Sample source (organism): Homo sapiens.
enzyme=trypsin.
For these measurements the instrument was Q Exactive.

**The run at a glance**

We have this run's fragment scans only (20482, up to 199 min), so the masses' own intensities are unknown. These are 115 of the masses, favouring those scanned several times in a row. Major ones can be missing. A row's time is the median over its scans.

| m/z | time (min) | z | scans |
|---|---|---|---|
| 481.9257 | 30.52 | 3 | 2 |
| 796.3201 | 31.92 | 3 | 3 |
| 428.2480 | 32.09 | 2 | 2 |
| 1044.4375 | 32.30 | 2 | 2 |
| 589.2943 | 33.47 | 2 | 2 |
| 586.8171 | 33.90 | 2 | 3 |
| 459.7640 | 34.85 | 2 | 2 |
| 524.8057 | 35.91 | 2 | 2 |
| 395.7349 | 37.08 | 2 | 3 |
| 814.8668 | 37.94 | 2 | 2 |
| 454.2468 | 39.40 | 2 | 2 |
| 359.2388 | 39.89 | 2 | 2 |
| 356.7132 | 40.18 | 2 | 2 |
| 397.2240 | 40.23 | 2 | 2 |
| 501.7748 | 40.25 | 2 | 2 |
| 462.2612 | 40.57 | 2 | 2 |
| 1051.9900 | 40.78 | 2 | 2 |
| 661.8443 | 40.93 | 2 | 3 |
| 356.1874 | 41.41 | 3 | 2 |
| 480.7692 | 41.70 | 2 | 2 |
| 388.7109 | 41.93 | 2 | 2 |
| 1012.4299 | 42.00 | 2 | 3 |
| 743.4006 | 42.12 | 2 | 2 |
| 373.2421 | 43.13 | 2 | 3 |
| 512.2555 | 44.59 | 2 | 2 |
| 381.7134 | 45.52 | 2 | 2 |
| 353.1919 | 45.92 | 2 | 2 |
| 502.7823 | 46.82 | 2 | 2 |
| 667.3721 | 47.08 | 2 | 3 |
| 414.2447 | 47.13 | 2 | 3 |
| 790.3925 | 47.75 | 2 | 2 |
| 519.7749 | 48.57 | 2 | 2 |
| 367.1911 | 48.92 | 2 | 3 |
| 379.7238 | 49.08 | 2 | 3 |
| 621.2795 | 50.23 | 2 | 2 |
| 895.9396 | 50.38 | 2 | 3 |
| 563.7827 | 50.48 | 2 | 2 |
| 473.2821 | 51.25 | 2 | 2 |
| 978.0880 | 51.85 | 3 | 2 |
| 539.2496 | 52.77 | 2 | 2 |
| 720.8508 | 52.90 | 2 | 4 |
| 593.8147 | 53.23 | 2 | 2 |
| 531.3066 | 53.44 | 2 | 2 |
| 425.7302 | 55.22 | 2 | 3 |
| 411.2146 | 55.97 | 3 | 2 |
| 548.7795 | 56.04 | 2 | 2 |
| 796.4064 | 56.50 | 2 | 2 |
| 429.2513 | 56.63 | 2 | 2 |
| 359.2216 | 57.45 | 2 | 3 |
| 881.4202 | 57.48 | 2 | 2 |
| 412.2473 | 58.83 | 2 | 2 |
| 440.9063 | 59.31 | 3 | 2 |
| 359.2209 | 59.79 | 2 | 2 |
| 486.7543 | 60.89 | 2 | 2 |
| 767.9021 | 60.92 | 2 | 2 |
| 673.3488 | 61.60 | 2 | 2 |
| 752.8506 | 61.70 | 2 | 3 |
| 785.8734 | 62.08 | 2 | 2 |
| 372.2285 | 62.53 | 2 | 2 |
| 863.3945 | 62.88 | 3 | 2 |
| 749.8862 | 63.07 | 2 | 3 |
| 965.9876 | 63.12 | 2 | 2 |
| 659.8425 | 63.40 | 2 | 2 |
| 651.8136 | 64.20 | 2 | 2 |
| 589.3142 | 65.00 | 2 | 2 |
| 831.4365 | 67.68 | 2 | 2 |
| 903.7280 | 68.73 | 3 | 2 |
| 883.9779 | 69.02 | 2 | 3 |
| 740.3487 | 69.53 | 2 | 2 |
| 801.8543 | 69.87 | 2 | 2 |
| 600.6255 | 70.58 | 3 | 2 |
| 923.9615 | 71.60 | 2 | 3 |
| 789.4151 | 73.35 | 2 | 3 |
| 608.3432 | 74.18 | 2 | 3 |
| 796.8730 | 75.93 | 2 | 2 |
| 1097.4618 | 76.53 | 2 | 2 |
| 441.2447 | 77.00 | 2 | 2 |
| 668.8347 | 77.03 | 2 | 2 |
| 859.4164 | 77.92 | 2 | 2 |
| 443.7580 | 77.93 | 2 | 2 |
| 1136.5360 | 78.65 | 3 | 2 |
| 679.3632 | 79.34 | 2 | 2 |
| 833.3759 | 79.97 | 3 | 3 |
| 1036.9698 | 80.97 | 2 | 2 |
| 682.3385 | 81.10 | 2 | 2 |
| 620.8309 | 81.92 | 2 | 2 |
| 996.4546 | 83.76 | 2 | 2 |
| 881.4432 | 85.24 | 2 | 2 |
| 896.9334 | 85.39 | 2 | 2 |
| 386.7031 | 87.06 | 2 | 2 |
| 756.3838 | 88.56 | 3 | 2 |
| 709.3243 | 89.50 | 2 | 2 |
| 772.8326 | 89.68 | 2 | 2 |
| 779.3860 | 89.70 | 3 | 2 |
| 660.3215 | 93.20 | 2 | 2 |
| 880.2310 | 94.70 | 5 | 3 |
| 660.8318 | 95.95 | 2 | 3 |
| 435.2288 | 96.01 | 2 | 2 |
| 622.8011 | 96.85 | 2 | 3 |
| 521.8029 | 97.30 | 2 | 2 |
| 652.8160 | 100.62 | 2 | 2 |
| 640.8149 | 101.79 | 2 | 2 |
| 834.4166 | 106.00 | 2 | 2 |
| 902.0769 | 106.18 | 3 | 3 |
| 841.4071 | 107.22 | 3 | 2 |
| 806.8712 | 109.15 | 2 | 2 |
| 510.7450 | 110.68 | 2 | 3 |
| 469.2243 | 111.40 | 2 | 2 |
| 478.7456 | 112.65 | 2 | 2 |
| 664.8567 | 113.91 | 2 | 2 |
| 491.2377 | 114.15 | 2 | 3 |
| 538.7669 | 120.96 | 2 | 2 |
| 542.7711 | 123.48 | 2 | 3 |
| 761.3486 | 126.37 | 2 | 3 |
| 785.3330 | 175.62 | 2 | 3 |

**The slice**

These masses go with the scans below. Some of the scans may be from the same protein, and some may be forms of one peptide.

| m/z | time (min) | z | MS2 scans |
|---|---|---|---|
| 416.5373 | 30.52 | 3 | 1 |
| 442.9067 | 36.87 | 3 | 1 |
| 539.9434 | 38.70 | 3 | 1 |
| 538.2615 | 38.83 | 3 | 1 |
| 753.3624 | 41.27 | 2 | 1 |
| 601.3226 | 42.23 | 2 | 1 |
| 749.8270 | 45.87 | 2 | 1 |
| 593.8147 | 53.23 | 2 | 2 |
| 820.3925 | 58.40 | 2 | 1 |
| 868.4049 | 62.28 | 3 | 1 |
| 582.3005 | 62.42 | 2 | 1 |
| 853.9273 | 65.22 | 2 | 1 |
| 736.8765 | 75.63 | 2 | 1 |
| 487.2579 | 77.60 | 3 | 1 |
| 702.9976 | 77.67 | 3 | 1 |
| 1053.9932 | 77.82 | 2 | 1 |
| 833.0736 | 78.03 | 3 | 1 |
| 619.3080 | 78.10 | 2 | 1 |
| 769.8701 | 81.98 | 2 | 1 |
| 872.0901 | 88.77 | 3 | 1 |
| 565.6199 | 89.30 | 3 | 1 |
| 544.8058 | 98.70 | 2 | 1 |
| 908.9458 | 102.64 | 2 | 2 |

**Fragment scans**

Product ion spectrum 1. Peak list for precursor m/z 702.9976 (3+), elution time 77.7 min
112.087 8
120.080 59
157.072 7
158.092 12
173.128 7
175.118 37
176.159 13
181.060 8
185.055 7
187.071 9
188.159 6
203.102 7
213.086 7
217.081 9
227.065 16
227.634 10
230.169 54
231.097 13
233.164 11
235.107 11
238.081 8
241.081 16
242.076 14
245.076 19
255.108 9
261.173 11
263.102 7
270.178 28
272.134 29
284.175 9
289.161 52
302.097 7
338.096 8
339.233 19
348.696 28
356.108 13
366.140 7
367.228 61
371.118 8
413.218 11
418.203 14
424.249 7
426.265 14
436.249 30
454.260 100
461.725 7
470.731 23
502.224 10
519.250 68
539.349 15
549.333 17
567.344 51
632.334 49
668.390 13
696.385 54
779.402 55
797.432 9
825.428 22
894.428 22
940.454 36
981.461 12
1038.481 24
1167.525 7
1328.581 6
Fragment assignments: imm(R-17) = 112.09, imm(F) = 120.08, y1-17 = 158.09, y1 = 175.12, internal EG = 187.07, internal TE-28 = 203.10, internal TE-18 = 213.09, internal ED-28 = 217.08, internal ED-18 = 227.07, b2^2 = 227.63, whole tag = 230.17, internal TE = 231.10, internal DF-28 = 235.11, internal ED = 245.08, internal DF = 263.10, y2-17 = 272.13, b3^2 = 284.18, y2 = 289.16, internal DEG = 302.10, a1 = 339.23, b4^2 = 348.70, b1 = 367.23, b5^2 = 413.22, y3 = 418.20, a2 = 426.27, b2-18 = 436.25, b2 = 454.26, b6-18^2 = 461.73, b6^2 = 470.73, y4-17 = 502.22, y4 = 519.25, a3 = 539.35, b3-18 = 549.33, b3 = 567.34, y5 = 632.33, a4 = 668.39, b4 = 696.39, y6 = 779.40, a5 = 797.43, b5 = 825.43, y7 = 894.43, b6 = 940.45, y8 = 981.46, y9 = 1038.48, y10 = 1167.53, b10 = 1328.58
Possible peptides:
- (tmt)-HSLEEDEGSDFITENR - 99%

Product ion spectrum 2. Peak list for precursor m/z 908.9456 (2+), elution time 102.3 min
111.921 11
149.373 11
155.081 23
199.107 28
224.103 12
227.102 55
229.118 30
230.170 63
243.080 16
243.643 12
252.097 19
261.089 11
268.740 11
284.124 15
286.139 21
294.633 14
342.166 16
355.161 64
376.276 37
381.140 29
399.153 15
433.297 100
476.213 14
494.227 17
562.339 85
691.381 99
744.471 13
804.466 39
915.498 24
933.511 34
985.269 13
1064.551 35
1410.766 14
Fragment assignments: internal GP = 155.08, internal PE-28 = 199.11, internal PE = 227.10, internal LD = 229.12, whole tag = 230.17, internal ME-18 = 243.08, internal ME = 261.09, internal GPE = 284.12, internal LDG = 286.14, b3 = 342.17, internal PEQ = 355.16, y1 = 376.28, internal DGPE = 399.15, y2 = 433.30, y3 = 562.34, y4 = 691.38, y5 = 804.47, y6-18 = 915.50, y6 = 933.51, y7 = 1064.55
Possible peptides:
- (ac)-ALDGPEQMELEEGK(tmt) - 99%

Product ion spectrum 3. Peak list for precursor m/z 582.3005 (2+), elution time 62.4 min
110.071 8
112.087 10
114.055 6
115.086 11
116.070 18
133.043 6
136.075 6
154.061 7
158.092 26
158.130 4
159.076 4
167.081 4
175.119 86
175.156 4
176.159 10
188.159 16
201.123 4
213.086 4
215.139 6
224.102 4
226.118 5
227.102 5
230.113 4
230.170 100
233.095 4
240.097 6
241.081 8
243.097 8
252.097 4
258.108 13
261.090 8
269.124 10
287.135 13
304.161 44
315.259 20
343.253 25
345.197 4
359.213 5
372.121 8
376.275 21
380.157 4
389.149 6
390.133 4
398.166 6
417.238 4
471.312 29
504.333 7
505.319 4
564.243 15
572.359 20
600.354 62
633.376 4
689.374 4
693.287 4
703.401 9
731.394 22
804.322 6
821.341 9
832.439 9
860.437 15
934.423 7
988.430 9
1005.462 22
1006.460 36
Fragment assignments: imm(R-17) = 112.09, y1-17 = 158.09, y1 = 175.12, internal QE-28 = 230.11, whole tag = 230.17, internal EM-28 = 233.10, internal QE-18 = 240.10, internal QE = 258.11, internal EM = 261.09, y2-17 = 287.14, y2 = 304.16, a1 = 315.26, b1 = 343.25, internal EME-18 = 372.12, internal QEM = 389.15, internal EME = 390.13, b2 = 471.31, y4 = 564.24, a3 = 572.36, b3 = 600.35, y5 = 693.29, a4 = 703.40, b4 = 731.39, y6-17 = 804.32, y6 = 821.34, a5 = 832.44, b5 = 860.44
Possible peptides:
- (tmt)-IQEMEER - 99%

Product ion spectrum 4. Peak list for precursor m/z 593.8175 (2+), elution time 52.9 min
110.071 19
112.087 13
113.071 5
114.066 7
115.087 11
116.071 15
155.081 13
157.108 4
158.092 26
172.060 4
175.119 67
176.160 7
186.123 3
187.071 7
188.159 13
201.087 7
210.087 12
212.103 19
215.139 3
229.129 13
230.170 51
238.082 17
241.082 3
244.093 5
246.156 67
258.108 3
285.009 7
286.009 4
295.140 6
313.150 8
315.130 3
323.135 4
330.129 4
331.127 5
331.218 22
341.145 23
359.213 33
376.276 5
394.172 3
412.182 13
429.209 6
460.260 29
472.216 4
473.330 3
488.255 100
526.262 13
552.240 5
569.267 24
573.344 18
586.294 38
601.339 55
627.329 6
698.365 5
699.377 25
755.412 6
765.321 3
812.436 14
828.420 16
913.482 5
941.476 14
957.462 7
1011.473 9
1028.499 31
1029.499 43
Fragment assignments: imm(R-17) = 112.09, internal PG = 155.08, y1-18 = 157.11, y1-17 = 158.09, y1 = 175.12, internal GE = 187.07, internal EA = 201.09, internal PGG = 212.10, y2-17 = 229.13, whole tag = 230.17, internal GGE = 244.09, y2 = 246.16, internal GEA = 258.11, internal GGEA = 315.13, a1 = 331.22, internal PGGE = 341.15, b1 = 359.21, internal PGGEA = 412.18, a2 = 460.26, y5-17 = 472.22, b2 = 488.26, y6-17 = 569.27, a3 = 573.34, y6 = 586.29, b3 = 601.34, y7 = 699.38, b5 = 755.41, b6 = 812.44, y8 = 828.42, a7 = 913.48, b7 = 941.48
Possible peptides:
- (tmt)-EEIPGGEAR - 99%

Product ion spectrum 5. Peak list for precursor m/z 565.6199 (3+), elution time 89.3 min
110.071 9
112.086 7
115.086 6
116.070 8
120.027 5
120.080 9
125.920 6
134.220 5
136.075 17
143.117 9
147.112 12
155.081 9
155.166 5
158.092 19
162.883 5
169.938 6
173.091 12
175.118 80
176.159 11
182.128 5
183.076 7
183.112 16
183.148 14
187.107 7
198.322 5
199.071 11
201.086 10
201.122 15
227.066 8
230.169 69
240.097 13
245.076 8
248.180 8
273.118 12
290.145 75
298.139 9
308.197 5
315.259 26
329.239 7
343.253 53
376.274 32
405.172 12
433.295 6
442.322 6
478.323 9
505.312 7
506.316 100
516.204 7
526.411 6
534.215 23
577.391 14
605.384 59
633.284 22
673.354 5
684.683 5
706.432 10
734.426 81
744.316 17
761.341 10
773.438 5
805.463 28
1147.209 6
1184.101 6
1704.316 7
Fragment assignments: imm(R-17) = 112.09, imm(Y) = 136.08, y1-17 = 158.09, internal EA-28 = 173.09, y1 = 175.12, internal EA-18 = 183.08, internal EA = 201.09, internal ED-18 = 227.07, whole tag = 230.17, internal ED = 245.08, y2-17 = 273.12, y2 = 290.15, a1 = 315.26, b1 = 343.25, y3 = 405.17, a2 = 478.32, b2 = 506.32, y4-18 = 516.20, y4 = 534.22, a3 = 577.39, b3 = 605.38, y5 = 633.28, a4 = 706.43, b4 = 734.43, y6-17 = 744.32, y6 = 761.34, b5 = 805.46
Possible peptides:
- (tmt)-IYVEAEQVEDDR - 99%

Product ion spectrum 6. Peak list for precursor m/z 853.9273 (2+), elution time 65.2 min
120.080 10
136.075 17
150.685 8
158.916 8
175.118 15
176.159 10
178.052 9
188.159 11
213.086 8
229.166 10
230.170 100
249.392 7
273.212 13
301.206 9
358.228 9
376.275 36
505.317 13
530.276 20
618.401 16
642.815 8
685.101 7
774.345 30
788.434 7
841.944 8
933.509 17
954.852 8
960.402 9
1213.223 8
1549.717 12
Fragment assignments: whole tag = 230.17, a1 = 273.21, b1 = 301.21, b2 = 358.23, y1 = 376.28, y2 = 505.32, b4 = 530.28, y3 = 618.40, b6 = 774.35, y6 = 933.51, b8 = 960.40
Possible peptides:
- (tmt)-AGGDEDGEELEK(tmt) - 99%

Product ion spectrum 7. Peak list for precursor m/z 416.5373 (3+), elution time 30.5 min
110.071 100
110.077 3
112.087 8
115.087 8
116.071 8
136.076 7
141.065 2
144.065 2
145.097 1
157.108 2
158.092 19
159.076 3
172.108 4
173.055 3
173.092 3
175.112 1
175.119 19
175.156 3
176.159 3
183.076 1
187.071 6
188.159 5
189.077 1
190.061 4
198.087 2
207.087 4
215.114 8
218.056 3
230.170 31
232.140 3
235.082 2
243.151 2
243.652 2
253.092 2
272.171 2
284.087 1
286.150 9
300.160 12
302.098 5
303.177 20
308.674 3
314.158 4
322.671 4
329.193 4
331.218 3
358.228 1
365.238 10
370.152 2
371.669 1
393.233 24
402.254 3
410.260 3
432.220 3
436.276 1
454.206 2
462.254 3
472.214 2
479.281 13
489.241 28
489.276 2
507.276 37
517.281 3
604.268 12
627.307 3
Fragment assignments: imm(H) = 110.07, imm(R-17) = 112.09, imm(Y) = 136.08, y1-18 = 157.11, y1-17 = 158.09, internal GE-28 = 159.08, internal DG = 173.06, y1 = 175.12, internal GE = 187.07, y2-17 = 215.11, whole tag = 230.17, y2 = 232.14, internal HD = 253.09, internal DGE-18 = 284.09, y3-17 = 286.15, internal DGE = 302.10, y3 = 303.18, b3-17^2 = 314.16, b3^2 = 322.67, a1 = 365.24, b4-17^2 = 371.67, b1 = 393.23, y4 = 432.22, y5-17 = 472.21, a2 = 479.28, y5 = 489.24, b2 = 507.28, y6 = 604.27, b3-17 = 627.31
Possible peptides:
- (tmt)-YNHDGEAGR - 99%

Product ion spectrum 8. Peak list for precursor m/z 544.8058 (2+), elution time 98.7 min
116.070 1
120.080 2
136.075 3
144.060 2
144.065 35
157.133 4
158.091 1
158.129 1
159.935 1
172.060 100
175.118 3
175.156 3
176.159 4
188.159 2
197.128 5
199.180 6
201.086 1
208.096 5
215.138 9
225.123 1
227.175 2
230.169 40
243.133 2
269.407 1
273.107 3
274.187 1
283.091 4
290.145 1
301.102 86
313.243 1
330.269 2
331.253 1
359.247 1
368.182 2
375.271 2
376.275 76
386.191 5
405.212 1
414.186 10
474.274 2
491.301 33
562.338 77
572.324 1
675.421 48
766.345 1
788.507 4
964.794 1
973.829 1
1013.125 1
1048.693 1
Fragment assignments: none
Possible peptides: unidentified

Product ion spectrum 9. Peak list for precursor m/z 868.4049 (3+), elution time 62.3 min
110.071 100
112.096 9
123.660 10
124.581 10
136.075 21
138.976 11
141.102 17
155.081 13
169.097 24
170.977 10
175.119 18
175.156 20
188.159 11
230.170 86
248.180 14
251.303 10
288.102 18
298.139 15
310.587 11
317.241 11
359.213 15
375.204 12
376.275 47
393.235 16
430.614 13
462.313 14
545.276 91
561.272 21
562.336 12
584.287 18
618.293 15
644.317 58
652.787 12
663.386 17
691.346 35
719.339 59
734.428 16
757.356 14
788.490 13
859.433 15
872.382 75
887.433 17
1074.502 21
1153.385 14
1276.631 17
Fragment assignments: none
Possible peptides: unknown

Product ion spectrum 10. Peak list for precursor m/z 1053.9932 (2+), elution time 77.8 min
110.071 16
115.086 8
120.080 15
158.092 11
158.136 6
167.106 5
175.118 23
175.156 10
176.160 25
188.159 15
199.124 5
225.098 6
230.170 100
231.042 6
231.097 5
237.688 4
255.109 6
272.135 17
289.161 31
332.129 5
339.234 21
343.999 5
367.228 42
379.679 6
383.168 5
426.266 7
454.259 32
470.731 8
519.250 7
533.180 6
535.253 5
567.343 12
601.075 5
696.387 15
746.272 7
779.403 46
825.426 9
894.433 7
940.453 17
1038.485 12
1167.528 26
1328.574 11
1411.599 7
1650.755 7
Same neutral mass as scan 1, at another charge and at about the same time. Shared peaks include that scan's b10, y1, y2, y4, y6, y7, y9 and y10.
Fragment assignments: imm(H) = 110.07, imm(F) = 120.08, y1-17 = 158.09, y1 = 175.12, whole tag = 230.17, internal TE = 231.10, y2-17 = 272.14, y2 = 289.16, a1 = 339.23, b1 = 367.23, a2 = 426.27, b2 = 454.26, y4 = 519.25, b3 = 567.34, b4 = 696.39, y6 = 779.40, b5 = 825.43, y7 = 894.43, b6 = 940.45, y9 = 1038.49, y10 = 1167.53, b10 = 1328.57, y12 = 1411.60
Possible peptides:
- (tmt)-HSLEEDEGSDFITENR - 99%

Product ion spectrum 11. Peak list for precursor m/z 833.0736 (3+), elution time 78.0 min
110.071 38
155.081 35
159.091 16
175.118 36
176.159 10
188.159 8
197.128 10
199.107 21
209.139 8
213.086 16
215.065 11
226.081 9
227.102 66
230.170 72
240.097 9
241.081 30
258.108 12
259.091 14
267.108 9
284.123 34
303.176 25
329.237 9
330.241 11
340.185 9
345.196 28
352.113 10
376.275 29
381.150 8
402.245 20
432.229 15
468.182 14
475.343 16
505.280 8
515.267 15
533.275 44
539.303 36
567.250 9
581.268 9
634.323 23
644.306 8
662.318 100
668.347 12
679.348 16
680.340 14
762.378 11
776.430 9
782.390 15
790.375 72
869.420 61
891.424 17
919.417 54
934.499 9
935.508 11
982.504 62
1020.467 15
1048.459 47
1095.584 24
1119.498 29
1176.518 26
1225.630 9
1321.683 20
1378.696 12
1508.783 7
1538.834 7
Fragment assignments: imm(H) = 110.07, internal GP = 155.08, y1 = 175.12, internal PE-28 = 199.11, internal PE = 227.10, whole tag = 230.17, internal EQ-18 = 240.10, internal EE-18 = 241.08, internal EQ = 258.11, internal EE = 259.09, internal EH = 267.11, internal GPE = 284.12, y3 = 303.18, internal PEI = 340.19, b1 = 345.20, internal NEH = 381.15, y4 = 402.25, b2 = 432.23, internal SNEH = 468.18, a3 = 505.28, b3-18 = 515.27, b3 = 533.28, y5 = 539.30, a4 = 634.32, b4-18 = 644.31, b4 = 662.32, y6 = 668.35, a5 = 762.38, y7 = 782.39, b5 = 790.38, y8 = 869.42, a6 = 891.42, b6 = 919.42, y9 = 982.50, a7 = 1020.47, b7 = 1048.46, y10 = 1095.58, b8 = 1119.50, b9 = 1176.52, y12 = 1321.68, y13 = 1378.70
Possible peptides:
- (tmt)-DSTEQEEAGPEILSNEHVGAR - 99%

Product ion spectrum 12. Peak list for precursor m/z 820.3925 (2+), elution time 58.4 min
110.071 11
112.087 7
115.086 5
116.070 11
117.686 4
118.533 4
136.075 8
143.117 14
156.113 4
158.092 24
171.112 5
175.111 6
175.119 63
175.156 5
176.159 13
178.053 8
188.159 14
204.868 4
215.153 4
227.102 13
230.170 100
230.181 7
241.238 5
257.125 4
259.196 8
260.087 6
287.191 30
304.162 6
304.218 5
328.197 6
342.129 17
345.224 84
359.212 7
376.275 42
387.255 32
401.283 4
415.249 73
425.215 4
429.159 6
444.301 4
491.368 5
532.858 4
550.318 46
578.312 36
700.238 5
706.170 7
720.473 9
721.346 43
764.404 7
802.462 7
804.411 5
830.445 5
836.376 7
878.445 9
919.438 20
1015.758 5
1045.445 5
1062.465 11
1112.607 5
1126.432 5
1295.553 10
Fragment assignments: imm(R-17) = 112.09, imm(Y) = 136.08, internal GL-28 = 143.12, y1-17 = 158.09, internal GL = 171.11, y1 = 175.12, internal PE = 227.10, whole tag = 230.17, a1 = 259.20, internal SDG = 260.09, b1 = 287.19, y3-17 = 328.20, internal PED = 342.13, y3 = 345.22, a2 = 387.26, b2 = 415.25, internal PEDS = 429.16, a3 = 550.32, b3 = 578.31, y7 = 721.35, b5 = 804.41, y8 = 836.38, b6 = 919.44, y10-17 = 1045.45, y10 = 1062.47, b10 = 1295.55
Possible peptides:
- (tmt)-GQYPEDSSSDGLR - 99%

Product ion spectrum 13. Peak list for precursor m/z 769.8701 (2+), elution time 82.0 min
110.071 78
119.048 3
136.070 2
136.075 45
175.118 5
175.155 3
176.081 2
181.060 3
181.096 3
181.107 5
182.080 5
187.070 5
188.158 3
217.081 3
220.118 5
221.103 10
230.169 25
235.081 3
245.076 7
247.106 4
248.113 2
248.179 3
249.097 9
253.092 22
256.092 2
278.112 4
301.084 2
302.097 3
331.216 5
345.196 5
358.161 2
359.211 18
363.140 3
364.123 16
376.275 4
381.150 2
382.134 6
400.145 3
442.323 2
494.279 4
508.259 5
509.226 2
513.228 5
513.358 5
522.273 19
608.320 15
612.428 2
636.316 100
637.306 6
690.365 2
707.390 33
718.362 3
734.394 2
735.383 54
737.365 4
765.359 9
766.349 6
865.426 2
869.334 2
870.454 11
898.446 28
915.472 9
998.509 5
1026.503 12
Fragment assignments: imm(H) = 110.07, imm(Y) = 136.08, internal DE-28 = 217.08, whole tag = 230.17, internal DE = 245.08, internal HD = 253.09, internal YN = 278.11, a1 = 331.22, y3-18 = 358.16, b1 = 359.21, internal HDE-18 = 364.12, internal QHD = 381.15, internal HDE = 382.13, a2 = 494.28, y4 = 513.23, b2 = 522.27, a3 = 608.32, b3 = 636.32, a4 = 707.39, b4-17 = 718.36, b4 = 735.38, a5 = 870.45, b5 = 898.45, a6 = 998.51, b6 = 1026.50
Possible peptides:
- (tmt)-EYNVYQHDEL - 98%

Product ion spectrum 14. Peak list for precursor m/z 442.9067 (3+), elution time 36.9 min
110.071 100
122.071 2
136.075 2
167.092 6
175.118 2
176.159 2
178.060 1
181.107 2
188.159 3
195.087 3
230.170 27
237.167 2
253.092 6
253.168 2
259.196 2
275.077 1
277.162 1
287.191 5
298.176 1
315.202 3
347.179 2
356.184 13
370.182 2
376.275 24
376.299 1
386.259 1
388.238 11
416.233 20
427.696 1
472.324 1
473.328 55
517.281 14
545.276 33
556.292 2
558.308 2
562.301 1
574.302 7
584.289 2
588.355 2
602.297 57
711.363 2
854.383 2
Fragment assignments: imm(H) = 110.07, internal GH-28 = 167.09, internal GH = 195.09, whole tag = 230.17, y2^2 = 237.17, internal HD = 253.09, a1 = 259.20, b1 = 287.19, b5^2 = 370.18, y1 = 376.28, a2 = 388.24, b2 = 416.23, b6^2 = 427.70, y2 = 473.33, a3 = 517.28, b3 = 545.28, a4 = 574.30, b4-18 = 584.29, y3 = 588.36, b4 = 602.30, b6 = 854.38
Possible peptides:
- (tmt)-GEEGHDPK(tmt) - 99%

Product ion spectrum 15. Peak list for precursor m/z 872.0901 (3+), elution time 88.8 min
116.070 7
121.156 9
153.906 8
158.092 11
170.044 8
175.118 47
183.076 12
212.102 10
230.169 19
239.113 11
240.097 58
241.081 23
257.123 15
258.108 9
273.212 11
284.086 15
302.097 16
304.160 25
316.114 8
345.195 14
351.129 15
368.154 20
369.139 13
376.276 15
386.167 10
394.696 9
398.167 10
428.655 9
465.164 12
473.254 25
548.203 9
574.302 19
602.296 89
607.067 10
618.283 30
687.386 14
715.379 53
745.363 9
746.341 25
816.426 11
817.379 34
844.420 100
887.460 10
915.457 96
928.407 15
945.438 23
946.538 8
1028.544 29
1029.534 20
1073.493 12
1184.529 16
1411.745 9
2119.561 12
Fragment assignments: y1-17 = 158.09, y1 = 175.12, whole tag = 230.17, internal QE-18 = 240.10, internal QQ = 257.12, internal QE = 258.11, y2 = 304.16, b1 = 345.20, internal QQE-18 = 368.15, internal QQE = 386.17, b2 = 473.25, a3 = 574.30, b3 = 602.30, y5 = 618.28, a4 = 687.39, b4 = 715.38, y6 = 746.34, a5 = 816.43, y7 = 817.38, b5 = 844.42, a6 = 887.46, b6 = 915.46, y8-17 = 928.41, y8 = 945.44, b7 = 1028.54, y9 = 1073.49, y10-17 = 1184.53
Possible peptides:
- (tmt)-DQELEALQQEQQQAQGQEER - 99%

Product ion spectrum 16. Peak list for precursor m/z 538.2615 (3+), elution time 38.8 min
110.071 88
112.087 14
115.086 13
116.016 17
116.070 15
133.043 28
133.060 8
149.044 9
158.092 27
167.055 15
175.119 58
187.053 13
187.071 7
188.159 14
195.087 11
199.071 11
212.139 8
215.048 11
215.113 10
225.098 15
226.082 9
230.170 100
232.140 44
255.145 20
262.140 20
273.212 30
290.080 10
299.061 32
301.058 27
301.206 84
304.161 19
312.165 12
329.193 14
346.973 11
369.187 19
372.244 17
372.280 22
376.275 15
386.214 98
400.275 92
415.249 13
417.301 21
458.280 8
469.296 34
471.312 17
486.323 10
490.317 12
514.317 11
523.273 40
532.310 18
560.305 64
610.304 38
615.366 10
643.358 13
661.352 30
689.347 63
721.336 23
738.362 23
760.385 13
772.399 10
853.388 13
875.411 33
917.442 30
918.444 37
Fragment assignments: imm(H) = 110.07, imm(R-17) = 112.09, imm(C(cam)) = 133.04, y1-17 = 158.09, y1 = 175.12, internal AD = 187.07, internal HG = 195.09, internal SH = 225.10, whole tag = 230.17, y2-17 = 255.15, y5^2 = 262.14, a1 = 273.21, internal C(cam)E = 290.08, b1 = 301.21, y3-17 = 312.17, y3 = 329.19, y4-17 = 369.19, a2 = 372.28, y4 = 386.21, b2 = 400.28, y5 = 523.27, a3 = 532.31, b3 = 560.31, y6 = 610.30, a4 = 661.35, b4 = 689.35, y7-17 = 721.34, y7 = 738.36, b5 = 760.39, y8 = 853.39, b6 = 875.41
Possible peptides:
- (tmt)-AVC(cam)EADQSHGGPR - 99%

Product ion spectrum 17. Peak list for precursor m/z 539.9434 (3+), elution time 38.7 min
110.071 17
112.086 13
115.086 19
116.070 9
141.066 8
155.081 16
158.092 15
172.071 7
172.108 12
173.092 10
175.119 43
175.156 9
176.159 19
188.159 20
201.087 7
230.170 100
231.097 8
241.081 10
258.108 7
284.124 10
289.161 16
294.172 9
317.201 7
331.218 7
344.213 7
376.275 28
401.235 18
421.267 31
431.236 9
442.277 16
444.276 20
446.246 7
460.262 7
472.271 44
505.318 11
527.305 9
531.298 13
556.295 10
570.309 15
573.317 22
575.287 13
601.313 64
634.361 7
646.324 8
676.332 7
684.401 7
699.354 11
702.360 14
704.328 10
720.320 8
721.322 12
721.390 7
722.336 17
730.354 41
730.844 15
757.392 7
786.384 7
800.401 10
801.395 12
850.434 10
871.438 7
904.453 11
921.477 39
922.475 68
Fragment assignments: imm(R-17) = 112.09, y1-17 = 158.09, y1 = 175.12, whole tag = 230.17, internal GAE = 258.11, y3 = 289.16, y6^2 = 294.17, b2 = 344.21, b3 = 401.24, a4 = 444.28, b4 = 472.27, y6-17 = 570.31, a5 = 573.32, b5 = 601.31, y7-17 = 699.35, a6 = 702.36, b6 = 730.35, y8-17 = 800.40, b7 = 801.40, y9-17 = 871.44
Possible peptides:
- (tmt)-GGGAEEATEAGR(me)GGR - 70%
- (tmt)-GGGAEEATE(me)AGRGGR - 15%
Positional isomers that this scan does not fully resolve.

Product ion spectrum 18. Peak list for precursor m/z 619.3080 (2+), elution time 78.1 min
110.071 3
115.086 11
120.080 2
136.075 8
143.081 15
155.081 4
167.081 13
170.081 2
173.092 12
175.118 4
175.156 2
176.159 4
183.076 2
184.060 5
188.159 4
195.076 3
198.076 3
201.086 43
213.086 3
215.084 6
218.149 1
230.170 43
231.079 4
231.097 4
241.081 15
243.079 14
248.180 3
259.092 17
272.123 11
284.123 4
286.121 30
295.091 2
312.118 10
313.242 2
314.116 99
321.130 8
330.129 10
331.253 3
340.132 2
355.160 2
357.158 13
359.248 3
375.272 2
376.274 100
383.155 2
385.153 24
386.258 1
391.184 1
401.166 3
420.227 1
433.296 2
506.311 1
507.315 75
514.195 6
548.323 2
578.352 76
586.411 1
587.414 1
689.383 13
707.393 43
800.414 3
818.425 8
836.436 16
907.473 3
Fragment assignments: none
Possible peptides: no confident match

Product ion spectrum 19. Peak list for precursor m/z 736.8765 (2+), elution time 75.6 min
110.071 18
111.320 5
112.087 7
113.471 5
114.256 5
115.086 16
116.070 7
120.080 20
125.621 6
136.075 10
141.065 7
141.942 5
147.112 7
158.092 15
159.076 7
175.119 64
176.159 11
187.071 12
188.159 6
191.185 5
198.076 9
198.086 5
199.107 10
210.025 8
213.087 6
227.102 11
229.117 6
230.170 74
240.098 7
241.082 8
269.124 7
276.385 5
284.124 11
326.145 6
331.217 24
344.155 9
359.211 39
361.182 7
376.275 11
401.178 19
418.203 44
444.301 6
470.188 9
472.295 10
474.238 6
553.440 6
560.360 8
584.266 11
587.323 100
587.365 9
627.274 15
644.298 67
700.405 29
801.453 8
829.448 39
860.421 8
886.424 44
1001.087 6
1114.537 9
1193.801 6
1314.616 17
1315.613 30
Fragment assignments: imm(R-17) = 112.09, y1-17 = 158.09, internal EG-28 = 159.08, y1 = 175.12, internal EG = 187.07, internal EP-28 = 199.11, internal EP = 227.10, internal LD = 229.12, whole tag = 230.17, internal PEG = 284.12, a1 = 331.22, y3-17 = 344.16, b1 = 359.21, y3 = 361.18, y4-17 = 401.18, y4 = 418.20, a2 = 444.30, internal PEGGE = 470.19, b2 = 472.30, b3 = 587.32, y6-17 = 627.27, y6 = 644.30, b4 = 700.41, a5 = 801.45, b5 = 829.45, y8 = 886.42, y10 = 1114.54
Possible peptides:
- (tmt)-ELDIEPEGGER - 99%

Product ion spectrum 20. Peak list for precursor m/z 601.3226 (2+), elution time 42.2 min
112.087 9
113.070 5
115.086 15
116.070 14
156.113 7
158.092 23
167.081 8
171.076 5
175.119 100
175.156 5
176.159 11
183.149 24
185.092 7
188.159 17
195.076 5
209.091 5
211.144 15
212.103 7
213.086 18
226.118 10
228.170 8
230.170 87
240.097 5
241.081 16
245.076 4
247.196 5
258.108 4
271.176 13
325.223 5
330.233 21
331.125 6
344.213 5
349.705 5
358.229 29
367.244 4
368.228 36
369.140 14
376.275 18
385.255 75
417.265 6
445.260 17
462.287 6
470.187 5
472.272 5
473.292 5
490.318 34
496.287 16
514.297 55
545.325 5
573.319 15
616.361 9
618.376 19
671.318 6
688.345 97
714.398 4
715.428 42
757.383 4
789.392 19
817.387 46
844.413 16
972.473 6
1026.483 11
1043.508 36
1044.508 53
Fragment assignments: imm(R-17) = 112.09, y1-17 = 158.09, y1 = 175.12, internal PL-28 = 183.15, internal PL = 211.14, whole tag = 230.17, internal DE = 245.08, y2-17 = 271.18, a1 = 330.23, internal SQD = 331.13, b1 = 358.23, y3-18 = 367.24, y3-17 = 368.23, y3 = 385.26, a2 = 417.27, b2 = 445.26, internal QDEP = 470.19, y4-18 = 496.29, y4 = 514.30, a3 = 545.33, b3 = 573.32, b4-17 = 671.32, b4 = 688.35, y6 = 757.38, a5 = 789.39, b5 = 817.39, y7 = 844.41
Possible peptides:
- (tmt)-QSQDEPLR - 99%

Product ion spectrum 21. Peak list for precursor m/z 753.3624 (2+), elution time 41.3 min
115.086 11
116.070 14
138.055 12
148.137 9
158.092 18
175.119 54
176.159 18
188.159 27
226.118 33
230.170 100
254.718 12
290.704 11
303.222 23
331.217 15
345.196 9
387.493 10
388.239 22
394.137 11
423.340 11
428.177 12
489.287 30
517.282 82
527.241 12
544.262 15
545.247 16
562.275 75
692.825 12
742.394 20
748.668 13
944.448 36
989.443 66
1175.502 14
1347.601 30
Fragment assignments: y1-17 = 158.09, y1 = 175.12, internal PQ = 226.12, whole tag = 230.17, a1 = 303.22, b1 = 331.22, b2 = 388.24, internal PQSD = 428.18, a3 = 489.29, b3 = 517.28, y4-18 = 544.26, y4-17 = 545.25, y4 = 562.28, b5 = 742.39, b7 = 944.45, y8 = 989.44, y10 = 1175.50
Possible peptides:
- (tmt)-TGEPQSDQQMR - 99%

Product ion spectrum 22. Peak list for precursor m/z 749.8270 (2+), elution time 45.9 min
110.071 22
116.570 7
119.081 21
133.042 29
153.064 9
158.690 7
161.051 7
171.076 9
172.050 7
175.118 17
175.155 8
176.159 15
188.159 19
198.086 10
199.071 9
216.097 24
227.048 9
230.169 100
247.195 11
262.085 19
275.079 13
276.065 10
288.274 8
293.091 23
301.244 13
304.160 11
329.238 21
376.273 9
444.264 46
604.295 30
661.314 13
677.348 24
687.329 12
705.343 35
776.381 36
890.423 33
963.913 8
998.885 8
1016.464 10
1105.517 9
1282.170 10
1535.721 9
Fragment assignments: imm(C(cam)) = 133.04, whole tag = 230.17, y2-18 = 275.08, y2-17 = 276.07, y2 = 293.09, a1 = 301.24, b1 = 329.24, b2 = 444.26, b3 = 604.30, a4 = 677.35, b4-18 = 687.33, b4 = 705.34, b5 = 776.38, b6 = 890.42, b8 = 1105.52
Possible peptides:
- (tmt)-VDC(cam)TANTNTC(cam)N - 99%

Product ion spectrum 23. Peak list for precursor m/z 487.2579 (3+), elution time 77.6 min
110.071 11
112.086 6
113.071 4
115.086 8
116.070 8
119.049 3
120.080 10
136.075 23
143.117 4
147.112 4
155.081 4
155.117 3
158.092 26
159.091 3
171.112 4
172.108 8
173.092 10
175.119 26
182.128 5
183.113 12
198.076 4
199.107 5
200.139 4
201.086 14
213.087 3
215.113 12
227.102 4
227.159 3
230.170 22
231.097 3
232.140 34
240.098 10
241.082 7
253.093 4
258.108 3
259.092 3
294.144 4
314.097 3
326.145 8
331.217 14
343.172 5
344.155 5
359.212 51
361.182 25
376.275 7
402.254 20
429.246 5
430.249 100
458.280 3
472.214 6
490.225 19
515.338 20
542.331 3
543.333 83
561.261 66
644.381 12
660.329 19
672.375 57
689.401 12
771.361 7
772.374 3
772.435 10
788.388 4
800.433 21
Fragment assignments: imm(R-17) = 112.09, internal VA-28 = 143.12, y1-17 = 158.09, internal VA = 171.11, internal AE-28 = 173.09, y1 = 175.12, internal AE = 201.09, y2-17 = 215.11, whole tag = 230.17, internal EE-28 = 231.10, y2 = 232.14, internal EQ-18 = 240.10, internal EE-18 = 241.08, internal EQ = 258.11, internal EE = 259.09, a1 = 331.22, y3-18 = 343.17, y3-17 = 344.16, b1 = 359.21, y3 = 361.18, a2 = 402.25, b2 = 430.25, y4-18 = 472.21, y4 = 490.23, a3 = 515.34, b3 = 543.33, y5 = 561.26, a4 = 644.38, y6 = 660.33, b4 = 672.38, y7-17 = 771.36, a5 = 772.44, y7 = 788.39, b5 = 800.43
Possible peptides:
- (tmt)-EALEQVAEEGR - 99%

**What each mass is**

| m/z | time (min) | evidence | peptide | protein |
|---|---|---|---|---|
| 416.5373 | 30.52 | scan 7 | (tmt)-YNHDGEAGR | MSTO1 |
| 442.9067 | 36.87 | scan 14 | (tmt)-GEEGHDPK(tmt) | HNRNPA3 |
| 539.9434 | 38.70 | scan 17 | (tmt)-GGGAEEATEAGR(me)GGR (site uncertain) | TXLNG |
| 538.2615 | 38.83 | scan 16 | (tmt)-AVC(cam)EADQSHGGPR | TRAFD1 |
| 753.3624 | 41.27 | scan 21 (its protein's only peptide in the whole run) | (tmt)-TGEPQSDQQMR | SLC47A1 (rests on one peptide) |
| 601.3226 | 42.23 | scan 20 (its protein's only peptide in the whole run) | (tmt)-QSQDEPLR | TARDBP (rests on one peptide) |
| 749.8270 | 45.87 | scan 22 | (tmt)-VDC(cam)TANTNTC(cam)N | PDIA3 |
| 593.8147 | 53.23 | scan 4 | (tmt)-EEIPGGEAR | TXLNG |
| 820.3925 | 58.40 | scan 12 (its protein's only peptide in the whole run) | (tmt)-GQYPEDSSSDGLR | HERPUD1 (rests on one peptide) |
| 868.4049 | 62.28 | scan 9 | unlabelled | - |
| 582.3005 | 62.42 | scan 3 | (tmt)-IQEMEER | FNBP1 |
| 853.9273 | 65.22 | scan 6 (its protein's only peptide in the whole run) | (tmt)-AGGDEDGEELEK(tmt) | KIF16B (rests on one peptide) |
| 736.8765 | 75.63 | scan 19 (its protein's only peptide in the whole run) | (tmt)-ELDIEPEGGER | UVSSA (rests on one peptide) |
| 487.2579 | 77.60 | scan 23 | (tmt)-EALEQVAEEGR | ITPRIP |
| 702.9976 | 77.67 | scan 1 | (tmt)-HSLEEDEGSDFITENR | TXLNG |
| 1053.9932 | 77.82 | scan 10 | (tmt)-HSLEEDEGSDFITENR | TXLNG |
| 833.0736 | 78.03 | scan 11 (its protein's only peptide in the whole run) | (tmt)-DSTEQEEAGPEILSNEHVGAR | ZEB1 (rests on one peptide) |
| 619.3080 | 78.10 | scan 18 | unlabelled | - |
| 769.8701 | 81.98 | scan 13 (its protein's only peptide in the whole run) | (tmt)-EYNVYQHDEL | FKBP7 (rests on one peptide) |
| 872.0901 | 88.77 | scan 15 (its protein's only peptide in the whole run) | (tmt)-DQELEALQQEQQQAQGQEER | CEP250 (rests on one peptide) |
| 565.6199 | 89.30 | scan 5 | (tmt)-IYVEAEQVEDDR | NPEPPS |
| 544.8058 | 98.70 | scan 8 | unlabelled | - |
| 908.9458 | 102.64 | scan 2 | (ac)-ALDGPEQMELEEGK(tmt) | PSMC5 |

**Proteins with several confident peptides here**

- Scans 1, 4, 10 and 17: 3 peptides of Gamma-taxilin (TXLNG, Q9NUQ3). These scans cover residues 13-27, 78-93 and 107-115 of its 528 residues.